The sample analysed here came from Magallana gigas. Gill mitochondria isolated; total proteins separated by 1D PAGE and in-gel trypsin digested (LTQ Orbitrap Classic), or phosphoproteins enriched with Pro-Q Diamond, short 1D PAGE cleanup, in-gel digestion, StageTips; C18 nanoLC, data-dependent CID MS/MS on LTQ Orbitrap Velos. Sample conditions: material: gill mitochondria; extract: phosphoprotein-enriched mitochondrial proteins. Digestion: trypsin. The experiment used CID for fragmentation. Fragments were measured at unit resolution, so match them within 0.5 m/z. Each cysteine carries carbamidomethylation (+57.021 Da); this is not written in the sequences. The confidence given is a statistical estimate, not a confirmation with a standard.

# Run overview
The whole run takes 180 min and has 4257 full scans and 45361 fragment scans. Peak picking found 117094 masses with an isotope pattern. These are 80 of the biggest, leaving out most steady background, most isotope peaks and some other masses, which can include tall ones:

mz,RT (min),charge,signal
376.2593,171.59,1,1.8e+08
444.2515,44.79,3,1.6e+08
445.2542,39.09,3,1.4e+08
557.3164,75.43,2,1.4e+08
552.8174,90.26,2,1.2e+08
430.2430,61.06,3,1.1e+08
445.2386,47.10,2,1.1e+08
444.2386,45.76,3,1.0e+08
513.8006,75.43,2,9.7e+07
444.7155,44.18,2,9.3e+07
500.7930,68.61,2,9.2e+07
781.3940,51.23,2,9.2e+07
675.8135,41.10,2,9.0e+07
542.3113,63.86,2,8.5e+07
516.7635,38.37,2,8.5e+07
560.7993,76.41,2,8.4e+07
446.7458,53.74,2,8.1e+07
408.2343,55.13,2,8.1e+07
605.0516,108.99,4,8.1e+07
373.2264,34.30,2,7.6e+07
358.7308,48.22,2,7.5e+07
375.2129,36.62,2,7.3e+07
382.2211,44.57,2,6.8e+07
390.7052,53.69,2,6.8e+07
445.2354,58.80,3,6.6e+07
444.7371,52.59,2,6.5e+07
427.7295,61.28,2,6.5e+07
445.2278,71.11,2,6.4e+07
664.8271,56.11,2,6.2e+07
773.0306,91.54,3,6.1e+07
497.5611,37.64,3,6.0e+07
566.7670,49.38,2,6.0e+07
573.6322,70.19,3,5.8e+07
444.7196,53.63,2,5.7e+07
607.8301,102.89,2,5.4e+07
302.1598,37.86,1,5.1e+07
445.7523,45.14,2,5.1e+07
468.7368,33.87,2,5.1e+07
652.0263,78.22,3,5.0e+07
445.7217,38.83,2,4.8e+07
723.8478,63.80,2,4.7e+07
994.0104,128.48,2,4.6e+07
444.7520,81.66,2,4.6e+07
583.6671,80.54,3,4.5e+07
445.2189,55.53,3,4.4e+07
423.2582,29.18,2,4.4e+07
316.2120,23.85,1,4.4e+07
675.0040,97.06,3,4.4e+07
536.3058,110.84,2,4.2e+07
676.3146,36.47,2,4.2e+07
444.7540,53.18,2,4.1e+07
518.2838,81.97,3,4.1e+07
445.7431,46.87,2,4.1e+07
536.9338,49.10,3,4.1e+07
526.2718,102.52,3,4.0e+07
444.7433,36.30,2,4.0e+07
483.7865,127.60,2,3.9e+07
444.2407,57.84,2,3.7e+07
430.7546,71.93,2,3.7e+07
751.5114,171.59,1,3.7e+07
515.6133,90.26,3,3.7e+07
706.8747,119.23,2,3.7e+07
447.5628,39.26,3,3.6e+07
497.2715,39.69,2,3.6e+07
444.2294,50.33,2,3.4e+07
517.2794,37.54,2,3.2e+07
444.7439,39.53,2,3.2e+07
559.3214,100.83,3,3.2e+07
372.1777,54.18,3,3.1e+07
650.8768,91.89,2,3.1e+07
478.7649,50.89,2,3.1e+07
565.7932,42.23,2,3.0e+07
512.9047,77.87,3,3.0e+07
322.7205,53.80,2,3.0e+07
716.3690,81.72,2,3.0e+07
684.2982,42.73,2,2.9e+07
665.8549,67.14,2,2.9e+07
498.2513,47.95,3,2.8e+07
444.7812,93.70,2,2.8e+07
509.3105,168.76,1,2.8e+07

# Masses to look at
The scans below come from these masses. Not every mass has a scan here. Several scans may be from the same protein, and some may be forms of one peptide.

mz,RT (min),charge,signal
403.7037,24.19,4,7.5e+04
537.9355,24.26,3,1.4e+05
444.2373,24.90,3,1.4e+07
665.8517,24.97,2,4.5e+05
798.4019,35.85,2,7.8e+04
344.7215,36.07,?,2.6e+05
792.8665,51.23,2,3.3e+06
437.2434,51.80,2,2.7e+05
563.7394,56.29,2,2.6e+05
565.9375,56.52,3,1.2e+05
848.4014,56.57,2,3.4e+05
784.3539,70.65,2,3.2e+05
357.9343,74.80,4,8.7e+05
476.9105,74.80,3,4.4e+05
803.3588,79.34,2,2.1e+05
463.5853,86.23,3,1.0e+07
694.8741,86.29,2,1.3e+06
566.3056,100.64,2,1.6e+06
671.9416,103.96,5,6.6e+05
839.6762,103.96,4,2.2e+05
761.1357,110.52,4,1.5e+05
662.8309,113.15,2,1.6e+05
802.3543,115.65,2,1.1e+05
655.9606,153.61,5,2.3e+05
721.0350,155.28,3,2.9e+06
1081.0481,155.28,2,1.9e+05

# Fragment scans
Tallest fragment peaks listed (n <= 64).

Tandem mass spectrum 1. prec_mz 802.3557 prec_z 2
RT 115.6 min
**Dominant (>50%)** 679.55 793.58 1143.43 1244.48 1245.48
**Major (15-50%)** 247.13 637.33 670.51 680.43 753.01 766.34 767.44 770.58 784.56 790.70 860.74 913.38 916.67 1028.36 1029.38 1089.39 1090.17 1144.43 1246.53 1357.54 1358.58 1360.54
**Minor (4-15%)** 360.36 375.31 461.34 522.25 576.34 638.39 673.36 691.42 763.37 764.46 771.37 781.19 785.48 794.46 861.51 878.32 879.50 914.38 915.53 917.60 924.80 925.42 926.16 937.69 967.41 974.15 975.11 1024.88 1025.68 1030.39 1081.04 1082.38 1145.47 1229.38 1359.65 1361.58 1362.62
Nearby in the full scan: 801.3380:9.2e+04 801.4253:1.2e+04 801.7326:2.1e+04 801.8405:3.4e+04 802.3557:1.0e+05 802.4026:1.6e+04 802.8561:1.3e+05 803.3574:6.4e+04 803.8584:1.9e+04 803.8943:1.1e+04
Assignments: 679.55 y11 2+ | 1244.48 y10 | 793.58 precursor-H2O 2+ | 1245.48 y10 13C | 1143.43 y9 | 1028.36 y8 | 766.34 y6 | 753.01 y12 2+ | 913.38 y7 | 1357.54 y11 | 1144.43 y9 13C | 637.33 y5 | 1360.54 b11 | 767.44 y6 13C | 1029.38 y8 13C | 1358.58 y11 13C | 247.13 b2 | 914.38 y7 13C | 360.36 b3 | 522.25 y4 | 967.41 b8 | 461.34 b4 | 1361.58 b11 13C | 576.34 b5 | 1229.38 b10 | 673.36 b6-H2O | 691.42 b6 | 1082.38 b9 | 638.39 y5 13C | 375.31 y3
Proposed peptide: VFITDDFEDM[Oxidation]MPK
Certainty: 90%
Other contenders: VFITDDFEDMM[Oxidation]PK (confidence 5%)
The fragments leave the site open.
From: Histidine kinase/HSP90-like ATPase domain-containing protein (A0A8W8LXQ1, Magallana gigas)

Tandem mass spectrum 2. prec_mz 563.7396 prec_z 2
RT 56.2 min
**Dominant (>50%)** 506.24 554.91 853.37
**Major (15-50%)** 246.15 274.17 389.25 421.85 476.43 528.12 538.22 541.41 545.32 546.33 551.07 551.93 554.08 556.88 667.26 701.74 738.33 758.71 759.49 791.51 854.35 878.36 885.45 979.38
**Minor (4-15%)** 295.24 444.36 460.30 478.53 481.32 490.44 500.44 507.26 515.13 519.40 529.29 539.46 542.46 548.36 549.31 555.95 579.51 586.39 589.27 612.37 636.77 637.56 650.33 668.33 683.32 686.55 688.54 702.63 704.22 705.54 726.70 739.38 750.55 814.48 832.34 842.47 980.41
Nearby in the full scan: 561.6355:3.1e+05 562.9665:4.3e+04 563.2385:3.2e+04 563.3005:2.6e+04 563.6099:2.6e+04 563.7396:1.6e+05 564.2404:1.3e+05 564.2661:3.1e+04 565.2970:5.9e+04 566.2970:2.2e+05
Assignments: 554.91 precursor-H2O 2+ | 853.37 y7 | 538.22 y4 | 246.15 a2 | 854.35 y7 13C | 738.33 y6 | 979.38 b8 | 667.26 y5 | 389.25 b3 | 274.17 b2 | 832.34 b7 | 980.41 b8 13C | 704.22 b6 | 460.30 b4 | 739.38 y6 13C | 589.27 b5 | 295.24 y2 | 668.33 y5 13C
Proposed peptide: CLDAEDKFE
Certainty: 99%
Other contenders: none
From: threonine--tRNA ligase (A0A8W8HP85, Magallana gigas)

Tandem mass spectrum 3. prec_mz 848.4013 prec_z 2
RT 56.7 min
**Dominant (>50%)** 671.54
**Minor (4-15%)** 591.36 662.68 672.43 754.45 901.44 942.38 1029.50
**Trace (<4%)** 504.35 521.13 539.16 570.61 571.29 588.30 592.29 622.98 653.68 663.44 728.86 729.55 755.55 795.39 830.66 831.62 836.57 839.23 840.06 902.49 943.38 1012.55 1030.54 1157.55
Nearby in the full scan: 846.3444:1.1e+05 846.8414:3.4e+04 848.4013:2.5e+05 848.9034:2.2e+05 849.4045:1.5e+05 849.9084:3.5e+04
Assignments: 671.54 y11 2+ | 662.68 y11-H2O 2+ | 901.44 y7 | 754.45 y6 | 1029.50 y8 | 942.38 b8 | 591.36 y5 | 795.39 b7 | 943.38 b8 13C | 728.86 y12 2+ | 1030.54 y8 13C | 755.55 y6 13C | 1012.55 y8-NH3 | 622.98 y10 2+ | 504.35 y4 | 902.49 y7 13C | 592.29 y5 13C
Proposed peptide: [Gln->pyro-Glu]-QQDPSQQFYSTQKK
Certainty: 99%
Other contenders: none
From: Histidine kinase/HSP90-like ATPase domain-containing protein (A0A8W8LXQ1, Magallana gigas)

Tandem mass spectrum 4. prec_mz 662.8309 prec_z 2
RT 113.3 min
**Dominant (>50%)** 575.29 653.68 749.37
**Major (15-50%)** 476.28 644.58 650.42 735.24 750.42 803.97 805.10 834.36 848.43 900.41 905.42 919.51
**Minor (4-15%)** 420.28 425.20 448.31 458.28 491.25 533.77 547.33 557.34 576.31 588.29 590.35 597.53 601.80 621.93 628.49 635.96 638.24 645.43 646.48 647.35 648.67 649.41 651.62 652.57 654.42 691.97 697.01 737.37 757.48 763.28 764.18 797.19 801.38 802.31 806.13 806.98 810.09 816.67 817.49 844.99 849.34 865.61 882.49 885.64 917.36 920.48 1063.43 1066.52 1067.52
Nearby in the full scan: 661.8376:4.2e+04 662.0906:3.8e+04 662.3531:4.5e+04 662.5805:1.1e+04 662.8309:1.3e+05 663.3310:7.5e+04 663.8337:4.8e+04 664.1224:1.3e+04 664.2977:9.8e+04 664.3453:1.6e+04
Assignments: 653.68 precursor-H2O 2+ | 900.41 y8 | 834.36 b7 | 735.24 b6 | 905.42 b8 | 491.25 y5 | 737.37 y7 | 590.35 y6 | 588.29 b5 | 1066.52 y10-H2O | 420.28 y4 | 425.20 b4 | 1063.43 b10 | 882.49 y8-H2O
Proposed peptide: [Gln->pyro-Glu]-QEAIYFVAGTSR
Certainty: 99%
Other contenders: none
From: Histidine kinase/HSP90-like ATPase domain-containing protein (A0A8W8LXQ1, Magallana gigas)

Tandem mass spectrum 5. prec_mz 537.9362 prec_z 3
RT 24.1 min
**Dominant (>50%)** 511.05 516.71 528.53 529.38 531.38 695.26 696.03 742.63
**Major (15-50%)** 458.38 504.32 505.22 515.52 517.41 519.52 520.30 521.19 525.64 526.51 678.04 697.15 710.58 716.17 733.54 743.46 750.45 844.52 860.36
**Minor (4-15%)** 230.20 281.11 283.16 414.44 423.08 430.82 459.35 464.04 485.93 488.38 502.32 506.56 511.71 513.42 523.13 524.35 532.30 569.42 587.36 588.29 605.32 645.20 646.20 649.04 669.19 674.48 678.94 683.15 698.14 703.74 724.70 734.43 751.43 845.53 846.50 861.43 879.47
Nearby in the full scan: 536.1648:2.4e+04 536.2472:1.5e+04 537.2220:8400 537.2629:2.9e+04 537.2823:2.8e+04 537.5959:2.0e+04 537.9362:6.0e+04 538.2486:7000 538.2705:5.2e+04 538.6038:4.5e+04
Assignments: 742.63 y12 2+ | 678.04 y11 2+ | 733.54 b12 2+ or b6 | 458.38 y4 | 504.32 y8 2+ or b8-H2O 2+ | 750.45 y6 | 683.15 b11 2+ | 459.35 y4 13C | 587.36 y5 | 879.47 y7 | 605.32 b5 | 513.42 b8 2+ | 751.43 y6 13C
Proposed peptide: KEAM[Oxidation]EKEYEPLTK
Certainty: 99%
Other contenders: none
From: Histidine kinase/HSP90-like ATPase domain-containing protein (A0A8W8LXQ1, Magallana gigas)

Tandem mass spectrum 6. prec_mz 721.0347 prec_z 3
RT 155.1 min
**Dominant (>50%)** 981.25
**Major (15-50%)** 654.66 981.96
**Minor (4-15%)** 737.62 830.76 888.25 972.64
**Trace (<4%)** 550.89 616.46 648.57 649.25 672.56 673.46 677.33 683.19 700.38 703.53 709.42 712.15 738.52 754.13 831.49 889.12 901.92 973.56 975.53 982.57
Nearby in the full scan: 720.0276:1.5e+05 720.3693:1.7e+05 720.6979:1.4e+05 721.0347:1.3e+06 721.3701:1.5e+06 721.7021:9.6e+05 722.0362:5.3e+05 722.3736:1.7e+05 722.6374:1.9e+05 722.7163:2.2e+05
Assignments: 981.25 y15 2+ | 654.66 y15 3+ | 888.25 y14 2+ | 830.76 y13 2+ | 737.62 y12 2+
Proposed peptide: TVWDWELMNSVKPIWTR
Certainty: 90%
Other contenders: none
From: Histidine kinase/HSP90-like ATPase domain-containing protein (A0A8W8LXQ1, Magallana gigas)

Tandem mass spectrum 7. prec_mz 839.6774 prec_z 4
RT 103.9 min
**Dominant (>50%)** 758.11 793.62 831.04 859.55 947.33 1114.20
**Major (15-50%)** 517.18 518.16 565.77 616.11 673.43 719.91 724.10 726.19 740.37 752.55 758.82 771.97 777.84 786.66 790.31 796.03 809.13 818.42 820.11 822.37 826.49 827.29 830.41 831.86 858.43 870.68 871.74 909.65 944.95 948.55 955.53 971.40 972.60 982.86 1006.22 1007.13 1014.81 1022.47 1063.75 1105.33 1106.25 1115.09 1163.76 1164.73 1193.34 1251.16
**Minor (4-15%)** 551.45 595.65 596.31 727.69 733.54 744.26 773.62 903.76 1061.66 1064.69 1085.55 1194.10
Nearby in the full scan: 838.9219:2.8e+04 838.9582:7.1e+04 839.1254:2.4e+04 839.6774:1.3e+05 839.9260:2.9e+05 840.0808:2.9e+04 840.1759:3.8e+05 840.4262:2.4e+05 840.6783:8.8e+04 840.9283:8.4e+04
Assignments: 947.33 b26 3+ | 758.11 b21 3+ | 1114.20 y21 2+ | 859.55 y24 3+ | 796.03 b22 3+ | 909.65 b25 3+ | 517.18 y5 | 1006.22 y19 2+ | 858.43 y8 | 673.43 b12 2+ | 752.55 b14 2+ | 1193.34 b22 2+ | 870.68 y16 2+ | 809.13 b15 2+ | 955.53 y18 2+ | 616.11 b11 2+ | 724.10 b13 2+ | 971.40 y9 | 1163.76 y22 2+ | 518.16 y5 13C | 1063.75 y20 2+ | 744.26 y7
Proposed peptide: ADKDNHVLHVTDTGIGMTHNDLINNLGTIAR
Certainty: 99%
Other contenders: none
From: Histidine kinase/HSP90-like ATPase domain-containing protein (A0A8W8LXQ1, Magallana gigas)

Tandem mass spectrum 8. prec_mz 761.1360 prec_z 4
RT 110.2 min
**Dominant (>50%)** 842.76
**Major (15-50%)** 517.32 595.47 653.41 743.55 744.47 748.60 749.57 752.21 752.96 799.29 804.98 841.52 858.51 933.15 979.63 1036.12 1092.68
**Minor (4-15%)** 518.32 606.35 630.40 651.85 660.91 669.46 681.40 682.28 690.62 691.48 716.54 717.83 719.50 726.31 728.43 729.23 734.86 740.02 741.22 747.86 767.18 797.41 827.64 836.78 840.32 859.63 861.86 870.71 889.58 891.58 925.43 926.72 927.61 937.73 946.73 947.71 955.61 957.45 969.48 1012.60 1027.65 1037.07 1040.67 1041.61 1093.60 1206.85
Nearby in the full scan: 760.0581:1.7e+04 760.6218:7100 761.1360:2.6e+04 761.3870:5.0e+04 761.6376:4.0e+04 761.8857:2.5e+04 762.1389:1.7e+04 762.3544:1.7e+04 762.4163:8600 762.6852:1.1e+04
Against scan 7, this peptide measures about 314.17 Da lighter. Recurring here: scan 7's y5, y8, y16 2+ and y18 2+. Shifted by that mass, divided by the ion's charge: scan 7's b14 2+ to 595.47 (b11 2+ here), b15 2+ to 651.85 (b12 2+ here), b22 2+ to 1036.12 (b19 2+ here), b25 3+ to 804.98 (b22 3+ here), b26 3+ to 842.76 (b23 3+ here).
Assignments: 842.76 b23 3+ | 517.32 y5 | 804.98 b22 3+ | 1036.12 b19 2+ | 1092.68 b20 2+ | 595.47 b11 2+ | 979.63 b18 2+ | 858.51 y8 | 651.85 b12 2+ | 955.61 y18 2+ | 518.32 y5 13C | 1206.85 b22 2+ | 870.71 y16 2+ | 859.63 y8 13C | 630.40 y6 | 797.41 b7-H2O | 716.54 b6
Proposed peptide: DNHVLHVTDTGIGMTHNDLINNLGTIAR
Certainty: 99%
Other contenders: none
From: Histidine kinase/HSP90-like ATPase domain-containing protein (A0A8W8LXQ1, Magallana gigas)

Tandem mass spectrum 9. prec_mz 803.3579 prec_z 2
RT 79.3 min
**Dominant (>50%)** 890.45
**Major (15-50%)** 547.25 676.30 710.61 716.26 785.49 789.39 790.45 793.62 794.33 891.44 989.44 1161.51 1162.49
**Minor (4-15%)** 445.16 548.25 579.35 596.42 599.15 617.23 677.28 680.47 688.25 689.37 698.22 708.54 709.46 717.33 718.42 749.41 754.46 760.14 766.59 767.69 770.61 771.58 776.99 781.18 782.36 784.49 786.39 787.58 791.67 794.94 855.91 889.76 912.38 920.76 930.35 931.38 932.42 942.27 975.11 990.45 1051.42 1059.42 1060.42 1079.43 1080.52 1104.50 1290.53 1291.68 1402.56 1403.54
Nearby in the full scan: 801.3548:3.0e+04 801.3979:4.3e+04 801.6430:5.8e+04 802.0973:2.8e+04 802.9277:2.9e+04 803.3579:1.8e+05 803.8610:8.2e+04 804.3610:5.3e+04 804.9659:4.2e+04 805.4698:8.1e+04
Assignments: 890.45 y8 | 716.26 b7 | 676.30 y6 | 891.44 y8 13C | 789.39 y7 | 1161.51 y11 | 989.44 y9 | 794.33 precursor-H2O 2+ | 547.25 y5 | 790.45 y7 13C | 1162.49 y11 13C | 930.35 b9 | 698.22 b7-H2O | 617.23 b6 | 1290.53 y12 | 677.28 y6 13C | 912.38 b9-H2O | 1104.50 y10 | 990.45 y9 13C | 1402.56 b13 | 1059.42 b10 | 717.33 b7 13C | 1291.68 y12 13C | 1403.54 b13 13C | 931.38 b9 13C | 599.15 b6-H2O | 688.25 a7 | 548.25 y5 13C | 1060.42 b10 13C | 445.16 b4
Proposed peptide: ADEEGDVTLEDDIGK
Certainty: 99%
Other contenders: none
From: Histidine kinase/HSP90-like ATPase domain-containing protein (A0A8W8LXQ1, Magallana gigas)

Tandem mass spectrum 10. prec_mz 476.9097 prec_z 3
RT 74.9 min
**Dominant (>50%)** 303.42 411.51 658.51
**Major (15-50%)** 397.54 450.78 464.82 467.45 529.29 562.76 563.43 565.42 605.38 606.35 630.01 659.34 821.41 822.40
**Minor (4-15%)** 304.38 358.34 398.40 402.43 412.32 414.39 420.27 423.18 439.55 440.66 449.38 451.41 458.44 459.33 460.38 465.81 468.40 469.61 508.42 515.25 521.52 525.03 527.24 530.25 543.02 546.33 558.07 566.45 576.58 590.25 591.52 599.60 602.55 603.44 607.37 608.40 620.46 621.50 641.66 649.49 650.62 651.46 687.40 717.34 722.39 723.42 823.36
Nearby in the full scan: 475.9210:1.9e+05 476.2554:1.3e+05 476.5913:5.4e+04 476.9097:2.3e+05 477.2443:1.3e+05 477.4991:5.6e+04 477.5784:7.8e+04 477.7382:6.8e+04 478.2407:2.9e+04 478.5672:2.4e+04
Assignments: 658.51 y10 2+ | 411.51 b7 2+ | 529.29 b5 | 450.78 y6 2+ | 630.01 y9 2+ | 821.41 b7 | 508.42 y7 2+ | 530.25 b5 13C | 414.39 b4 or y9-H2O 3+ | 608.40 y4
Proposed peptide: IGKDDYEKFWK
Certainty: 99%
Other contenders: none
From: Histidine kinase/HSP90-like ATPase domain-containing protein (A0A8W8LXQ1, Magallana gigas)

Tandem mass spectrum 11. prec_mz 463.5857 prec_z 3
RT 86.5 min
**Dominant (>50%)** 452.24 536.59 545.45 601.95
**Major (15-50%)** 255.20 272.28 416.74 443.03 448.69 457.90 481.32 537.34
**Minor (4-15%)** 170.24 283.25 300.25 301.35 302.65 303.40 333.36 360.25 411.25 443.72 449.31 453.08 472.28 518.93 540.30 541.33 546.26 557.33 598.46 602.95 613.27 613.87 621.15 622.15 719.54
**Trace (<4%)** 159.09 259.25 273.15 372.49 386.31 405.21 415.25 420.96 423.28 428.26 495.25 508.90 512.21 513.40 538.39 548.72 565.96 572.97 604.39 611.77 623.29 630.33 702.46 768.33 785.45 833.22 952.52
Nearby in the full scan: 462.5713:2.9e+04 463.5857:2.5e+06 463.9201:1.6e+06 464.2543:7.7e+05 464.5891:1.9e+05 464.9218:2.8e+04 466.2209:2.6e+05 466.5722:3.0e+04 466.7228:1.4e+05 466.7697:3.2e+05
Assignments: 545.45 y9 2+ | 601.95 y10 2+ | 272.28 a2 or y7-H2O 3+ | 416.74 y7 2+ | 457.90 precursor-H2O 3+ | 481.32 y8 2+ | 300.25 b2 | 622.15 b10 2+ | 472.28 y8-H2O 2+ | 540.30 b4-NH3 | 302.65 y5 2+ | 360.25 y6 2+ | 719.54 y6 | 411.25 b3-NH3 | 604.39 y5 | 428.26 b3 | 785.45 b6 | 386.31 y3-H2O
Proposed peptide: WLQELDSLKEK
Certainty: 99%
Other contenders: none
From: Histidine kinase/HSP90-like ATPase domain-containing protein (A0A8W8LXQ1, Magallana gigas)

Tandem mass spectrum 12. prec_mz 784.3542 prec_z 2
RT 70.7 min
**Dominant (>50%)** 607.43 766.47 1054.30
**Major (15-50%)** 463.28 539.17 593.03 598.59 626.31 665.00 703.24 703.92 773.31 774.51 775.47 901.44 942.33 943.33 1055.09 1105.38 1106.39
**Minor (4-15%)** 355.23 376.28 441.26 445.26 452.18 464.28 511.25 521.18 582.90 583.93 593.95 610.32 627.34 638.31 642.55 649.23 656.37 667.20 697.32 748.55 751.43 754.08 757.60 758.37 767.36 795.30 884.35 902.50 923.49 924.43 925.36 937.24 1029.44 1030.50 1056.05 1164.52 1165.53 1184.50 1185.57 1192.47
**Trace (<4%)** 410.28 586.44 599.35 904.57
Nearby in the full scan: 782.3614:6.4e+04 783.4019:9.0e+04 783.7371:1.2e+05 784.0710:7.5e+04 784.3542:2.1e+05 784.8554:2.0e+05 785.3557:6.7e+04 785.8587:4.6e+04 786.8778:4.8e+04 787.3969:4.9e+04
Compared with scan 3, the neutral mass is about 128.09 Da lighter. Recurring here: scan 3's b7 and b8. Moved by the same mass: that scan's y4 to 376.28 (y3 here), y5 to 463.28 (y4 here), y6 to 626.31 (y5 here), y7 to 773.31 (y6 here), y8 to 901.44 (y7 here).
Assignments: 607.43 y10 2+ | 942.33 b8 | 773.31 y6 | 463.28 y4 | 901.44 y7 | 1105.38 b9 | 626.31 y5 | 665.00 y11 2+ | 539.17 b5 | 775.47 precursor-H2O 2+ | 1106.39 b9 13C | 943.33 b8 13C | 1029.44 y8 | 902.50 y7 13C | 795.30 b7 | 376.28 y3 | 521.18 b5-H2O | 627.34 y5 13C | 464.28 y4 13C | 1192.47 b10 | 452.18 b4 | 667.20 b6 | 649.23 b6-H2O | 445.26 y4-H2O | 924.43 b8-H2O | 511.25 a5 | 884.35 y7-NH3 | 1030.50 y8 13C | 355.23 b3
Proposed peptide: [Gln->pyro-Glu]-QQDPSQQFYSTQK
Certainty: 99%
Other contenders: none
From: Histidine kinase/HSP90-like ATPase domain-containing protein (A0A8W8LXQ1, Magallana gigas)

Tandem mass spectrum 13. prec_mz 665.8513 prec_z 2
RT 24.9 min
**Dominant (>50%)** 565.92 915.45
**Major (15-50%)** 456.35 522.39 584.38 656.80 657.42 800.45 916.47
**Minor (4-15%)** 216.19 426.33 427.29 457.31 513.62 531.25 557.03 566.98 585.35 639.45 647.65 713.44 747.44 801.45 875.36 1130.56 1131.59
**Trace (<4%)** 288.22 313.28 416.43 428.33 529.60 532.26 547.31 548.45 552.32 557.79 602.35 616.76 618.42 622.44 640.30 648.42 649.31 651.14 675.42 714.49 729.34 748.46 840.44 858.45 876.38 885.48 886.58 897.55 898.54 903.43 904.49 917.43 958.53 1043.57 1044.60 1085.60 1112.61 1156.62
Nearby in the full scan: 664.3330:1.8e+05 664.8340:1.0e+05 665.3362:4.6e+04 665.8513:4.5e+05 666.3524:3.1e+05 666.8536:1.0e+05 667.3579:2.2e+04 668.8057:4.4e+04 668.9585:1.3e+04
Assignments: 565.92 y10 2+ | 915.45 y8 | 800.45 y7 | 456.35 y4 | 656.80 precursor-H2O 2+ | 584.38 y5 | 916.47 y8 13C | 522.39 y9 2+ | 1130.56 y10 | 557.03 y10-H2O 2+ | 747.44 b7 | 531.25 b5 | 801.45 y7 13C | 875.36 b8 | 713.44 y6 | 585.35 y5 13C | 1131.59 y10 13C | 457.31 y4 13C | 748.46 b7 13C | 897.55 y8-H2O | 1043.57 y9 | 622.44 y11 2+ | 1156.62 b11 | 1085.60 b10 | 618.42 b6 | 876.38 b8 13C | 532.26 b5 13C | 714.49 y6 13C | 858.45 b8-NH3 | 729.34 b7-H2O | 1112.61 y10-H2O | 1044.60 y9 13C | 288.22 b3
Proposed peptide: SISKDSEQPLAR
Certainty: 99%
Other contenders: none
From: Histidine kinase/HSP90-like ATPase domain-containing protein (A0A8W8LXQ1, Magallana gigas)

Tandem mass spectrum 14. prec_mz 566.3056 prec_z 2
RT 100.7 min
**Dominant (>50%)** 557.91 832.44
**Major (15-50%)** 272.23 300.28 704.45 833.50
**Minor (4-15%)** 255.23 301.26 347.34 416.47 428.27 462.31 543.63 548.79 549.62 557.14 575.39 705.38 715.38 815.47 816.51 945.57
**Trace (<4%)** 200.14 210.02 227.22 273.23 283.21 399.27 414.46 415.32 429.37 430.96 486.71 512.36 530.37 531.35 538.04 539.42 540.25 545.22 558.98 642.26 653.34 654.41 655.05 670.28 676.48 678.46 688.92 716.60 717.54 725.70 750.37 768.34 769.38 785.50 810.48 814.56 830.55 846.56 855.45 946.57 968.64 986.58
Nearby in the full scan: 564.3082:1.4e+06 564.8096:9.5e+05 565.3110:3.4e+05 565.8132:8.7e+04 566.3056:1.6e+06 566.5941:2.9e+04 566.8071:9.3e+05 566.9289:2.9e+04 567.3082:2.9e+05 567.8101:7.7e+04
Relative to scan 11, this peptide measures about 257.14 Da lighter. Shared peaks include that scan's b2, b3 and b6. Shifted by that mass: that scan's y5 to 347.34 (y3 here), y6 to 462.31 (y4 here).
Assignments: 832.44 y7 | 833.50 y7 13C | 272.23 a2 | 704.45 y6 | 300.28 b2 | 815.47 y7-NH3 | 575.39 y5 | 462.31 y4 | 705.38 y6 13C | 347.34 y3 | 428.27 b3 | 945.57 y8 | 816.51 y7-NH3 13C | 785.50 b6 | 540.25 b4-NH3 | 946.57 y8 13C | 855.45 b7-NH3 | 814.56 y7-H2O | 768.34 b6-NH3 | 653.34 b5-NH3
Proposed peptide: WLQELDSLK
Certainty: 99%
Other contenders: none
From: Histidine kinase/HSP90-like ATPase domain-containing protein (A0A8W8LXQ1, Magallana gigas)

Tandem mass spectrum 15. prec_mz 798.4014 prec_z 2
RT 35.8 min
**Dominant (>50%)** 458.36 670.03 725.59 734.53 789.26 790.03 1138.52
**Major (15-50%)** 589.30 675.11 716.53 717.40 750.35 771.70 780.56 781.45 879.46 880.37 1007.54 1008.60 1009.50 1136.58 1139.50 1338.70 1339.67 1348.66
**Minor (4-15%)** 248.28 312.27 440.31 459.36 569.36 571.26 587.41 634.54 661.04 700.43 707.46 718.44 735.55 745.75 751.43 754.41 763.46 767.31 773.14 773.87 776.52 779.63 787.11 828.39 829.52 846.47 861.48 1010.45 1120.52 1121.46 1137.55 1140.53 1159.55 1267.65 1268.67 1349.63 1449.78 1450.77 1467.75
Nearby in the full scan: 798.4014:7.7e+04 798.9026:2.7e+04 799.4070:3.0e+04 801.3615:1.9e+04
Against scan 5, this peptide measures about 16.00 Da lighter. The peaks in common include scan 5's y4, y5, y6 and y7. Moved by the same mass, divided by the ion's charge: scan 5's b5 to 589.30, y11 2+ to 670.03, y12 2+ to 734.53.
Assignments: 734.53 y12 2+ | 1138.52 b9 | 725.59 b12 2+ or y12-H2O 2+ | 458.36 y4 | 670.03 y11 2+ | 789.26 precursor-H2O 2+ | 1139.50 b9 13C | 879.46 y7 | 1007.54 y8 | 750.35 y6 | 1348.66 b11 | 589.30 b5 | 717.40 b6 | 1338.70 y11 | 1008.60 y8 13C | 1136.58 y9 | 880.37 y7 13C | 1339.67 y11 13C | 1009.50 b8 | 828.39 b7-H2O | 1267.65 y10 | 459.36 y4 13C | 1349.63 b11 13C | 569.36 y5-H2O | 1010.45 b8 13C | 1449.78 b12 | 661.04 y11-H2O 2+ | 718.44 b6 13C | 587.41 y5 | 440.31 y4-H2O or y7 2+ | 1121.46 b9-NH3 | 846.47 b7 | 1137.55 y9 13C | 1120.52 b9-H2O | 1450.77 b12 13C | 700.43 b6-NH3 | 571.26 b5-H2O | 861.48 y7-H2O | 1268.67 y10 13C | 248.28 y2 | 751.43 y6 13C | 634.54 y10 2+ | 312.27 b3-NH3 | 1467.75 y12
Proposed peptide: KEAMEKEYEPLTK
Certainty: 99%
Other contenders: none
From: Histidine kinase/HSP90-like ATPase domain-containing protein (A0A8W8LXQ1, Magallana gigas)

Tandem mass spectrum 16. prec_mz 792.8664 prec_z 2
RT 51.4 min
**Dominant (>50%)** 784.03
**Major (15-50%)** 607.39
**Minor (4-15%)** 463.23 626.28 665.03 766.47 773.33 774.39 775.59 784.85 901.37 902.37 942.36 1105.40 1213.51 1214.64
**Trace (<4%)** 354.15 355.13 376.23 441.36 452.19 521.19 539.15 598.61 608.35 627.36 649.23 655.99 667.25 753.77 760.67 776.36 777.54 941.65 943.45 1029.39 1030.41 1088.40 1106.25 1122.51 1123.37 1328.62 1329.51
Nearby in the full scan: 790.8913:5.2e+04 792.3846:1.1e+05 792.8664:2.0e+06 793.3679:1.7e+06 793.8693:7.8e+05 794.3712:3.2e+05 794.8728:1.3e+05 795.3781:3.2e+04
Relative to scan 12, the neutral mass is about 17.02 Da heavier. Recurring here: that scan's y4, y5, y6, y7, y8, y10 2+ and y11 2+.
Assignments: 784.03 precursor-H2O 2+ | 607.39 y10 2+ | 1213.51 y10 | 463.23 y4 | 942.36 b8-NH3 | 773.33 y6 | 901.37 y7 | 626.28 y5 | 665.03 y11 2+ | 1214.64 y10 13C | 902.37 y7 13C | 1105.40 b9-NH3 | 774.39 y6 13C | 539.15 b5-NH3 | 1328.62 y11 | 355.13 b3-NH3 | 354.15 b3-H2O | 1029.39 y8 | 943.45 b8-NH3 13C | 627.36 y5 13C | 1329.51 y11 13C | 1106.25 b9-NH3 13C | 1030.41 y8 13C
Proposed peptide: QQDPSQQFYSTQK
Certainty: 99%
Other contenders: none
From: Histidine kinase/HSP90-like ATPase domain-containing protein (A0A8W8LXQ1, Magallana gigas)

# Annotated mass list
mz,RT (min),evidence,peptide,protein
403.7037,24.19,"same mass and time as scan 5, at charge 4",KEAM[Oxidation]EKEYEPLTK,Histidine kinase/HSP90-like ATPase domain-containing protein (A0A8W8LXQ1)
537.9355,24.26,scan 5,KEAM[Oxidation]EKEYEPLTK,Histidine kinase/HSP90-like ATPase domain-containing protein (A0A8W8LXQ1)
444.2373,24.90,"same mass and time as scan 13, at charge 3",SISKDSEQPLAR,Histidine kinase/HSP90-like ATPase domain-containing protein (A0A8W8LXQ1)
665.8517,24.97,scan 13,SISKDSEQPLAR,Histidine kinase/HSP90-like ATPase domain-containing protein (A0A8W8LXQ1)
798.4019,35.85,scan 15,KEAMEKEYEPLTK,Histidine kinase/HSP90-like ATPase domain-containing protein (A0A8W8LXQ1)
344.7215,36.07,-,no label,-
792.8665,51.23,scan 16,QQDPSQQFYSTQK,Histidine kinase/HSP90-like ATPase domain-containing protein (A0A8W8LXQ1)
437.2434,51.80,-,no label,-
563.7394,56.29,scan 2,CLDAEDKFE,threonine--tRNA ligase (A0A8W8HP85)
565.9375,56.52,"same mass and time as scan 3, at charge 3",[Gln->pyro-Glu]-QQDPSQQFYSTQKK,Histidine kinase/HSP90-like ATPase domain-containing protein (A0A8W8LXQ1)
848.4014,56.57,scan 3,[Gln->pyro-Glu]-QQDPSQQFYSTQKK,Histidine kinase/HSP90-like ATPase domain-containing protein (A0A8W8LXQ1)
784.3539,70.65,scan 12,[Gln->pyro-Glu]-QQDPSQQFYSTQK,Histidine kinase/HSP90-like ATPase domain-containing protein (A0A8W8LXQ1)
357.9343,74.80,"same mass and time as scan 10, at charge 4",IGKDDYEKFWK,Histidine kinase/HSP90-like ATPase domain-containing protein (A0A8W8LXQ1)
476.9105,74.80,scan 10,IGKDDYEKFWK,Histidine kinase/HSP90-like ATPase domain-containing protein (A0A8W8LXQ1)
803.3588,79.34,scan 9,ADEEGDVTLEDDIGK,Histidine kinase/HSP90-like ATPase domain-containing protein (A0A8W8LXQ1)
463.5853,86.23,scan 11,WLQELDSLKEK,Histidine kinase/HSP90-like ATPase domain-containing protein (A0A8W8LXQ1)
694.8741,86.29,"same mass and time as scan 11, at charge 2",WLQELDSLKEK,Histidine kinase/HSP90-like ATPase domain-containing protein (A0A8W8LXQ1)
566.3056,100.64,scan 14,WLQELDSLK,Histidine kinase/HSP90-like ATPase domain-containing protein (A0A8W8LXQ1)
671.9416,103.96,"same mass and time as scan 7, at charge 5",ADKDNHVLHVTDTGIGMTHNDLINNLGTIAR,Histidine kinase/HSP90-like ATPase domain-containing protein (A0A8W8LXQ1)
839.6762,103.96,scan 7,ADKDNHVLHVTDTGIGMTHNDLINNLGTIAR,Histidine kinase/HSP90-like ATPase domain-containing protein (A0A8W8LXQ1)
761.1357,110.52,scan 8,DNHVLHVTDTGIGMTHNDLINNLGTIAR,Histidine kinase/HSP90-like ATPase domain-containing protein (A0A8W8LXQ1)
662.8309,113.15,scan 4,[Gln->pyro-Glu]-QEAIYFVAGTSR,Histidine kinase/HSP90-like ATPase domain-containing protein (A0A8W8LXQ1)
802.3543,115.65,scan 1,VFITDDFEDM[Oxidation]MPK (site uncertain),Histidine kinase/HSP90-like ATPase domain-containing protein (A0A8W8LXQ1)
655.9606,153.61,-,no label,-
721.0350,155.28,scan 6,TVWDWELMNSVKPIWTR,Histidine kinase/HSP90-like ATPase domain-containing protein (A0A8W8LXQ1)
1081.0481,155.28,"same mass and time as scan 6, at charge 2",TVWDWELMNSVKPIWTR,Histidine kinase/HSP90-like ATPase domain-containing protein (A0A8W8LXQ1)

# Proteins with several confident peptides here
- Scans 1, 3, 4, 5, 6, 7, 8, 9, 10, 11, 12, 13, 14, 15 and 16: 13 peptides of Histidine kinase/HSP90-like ATPase domain-containing protein (A0A8W8LXQ1, Magallana gigas). These scans cover residues 23-37, 138-168, 333-349, 365-376, 419-431, 478-488, 537-548, 610-633 and 673-686 of its 797 residues.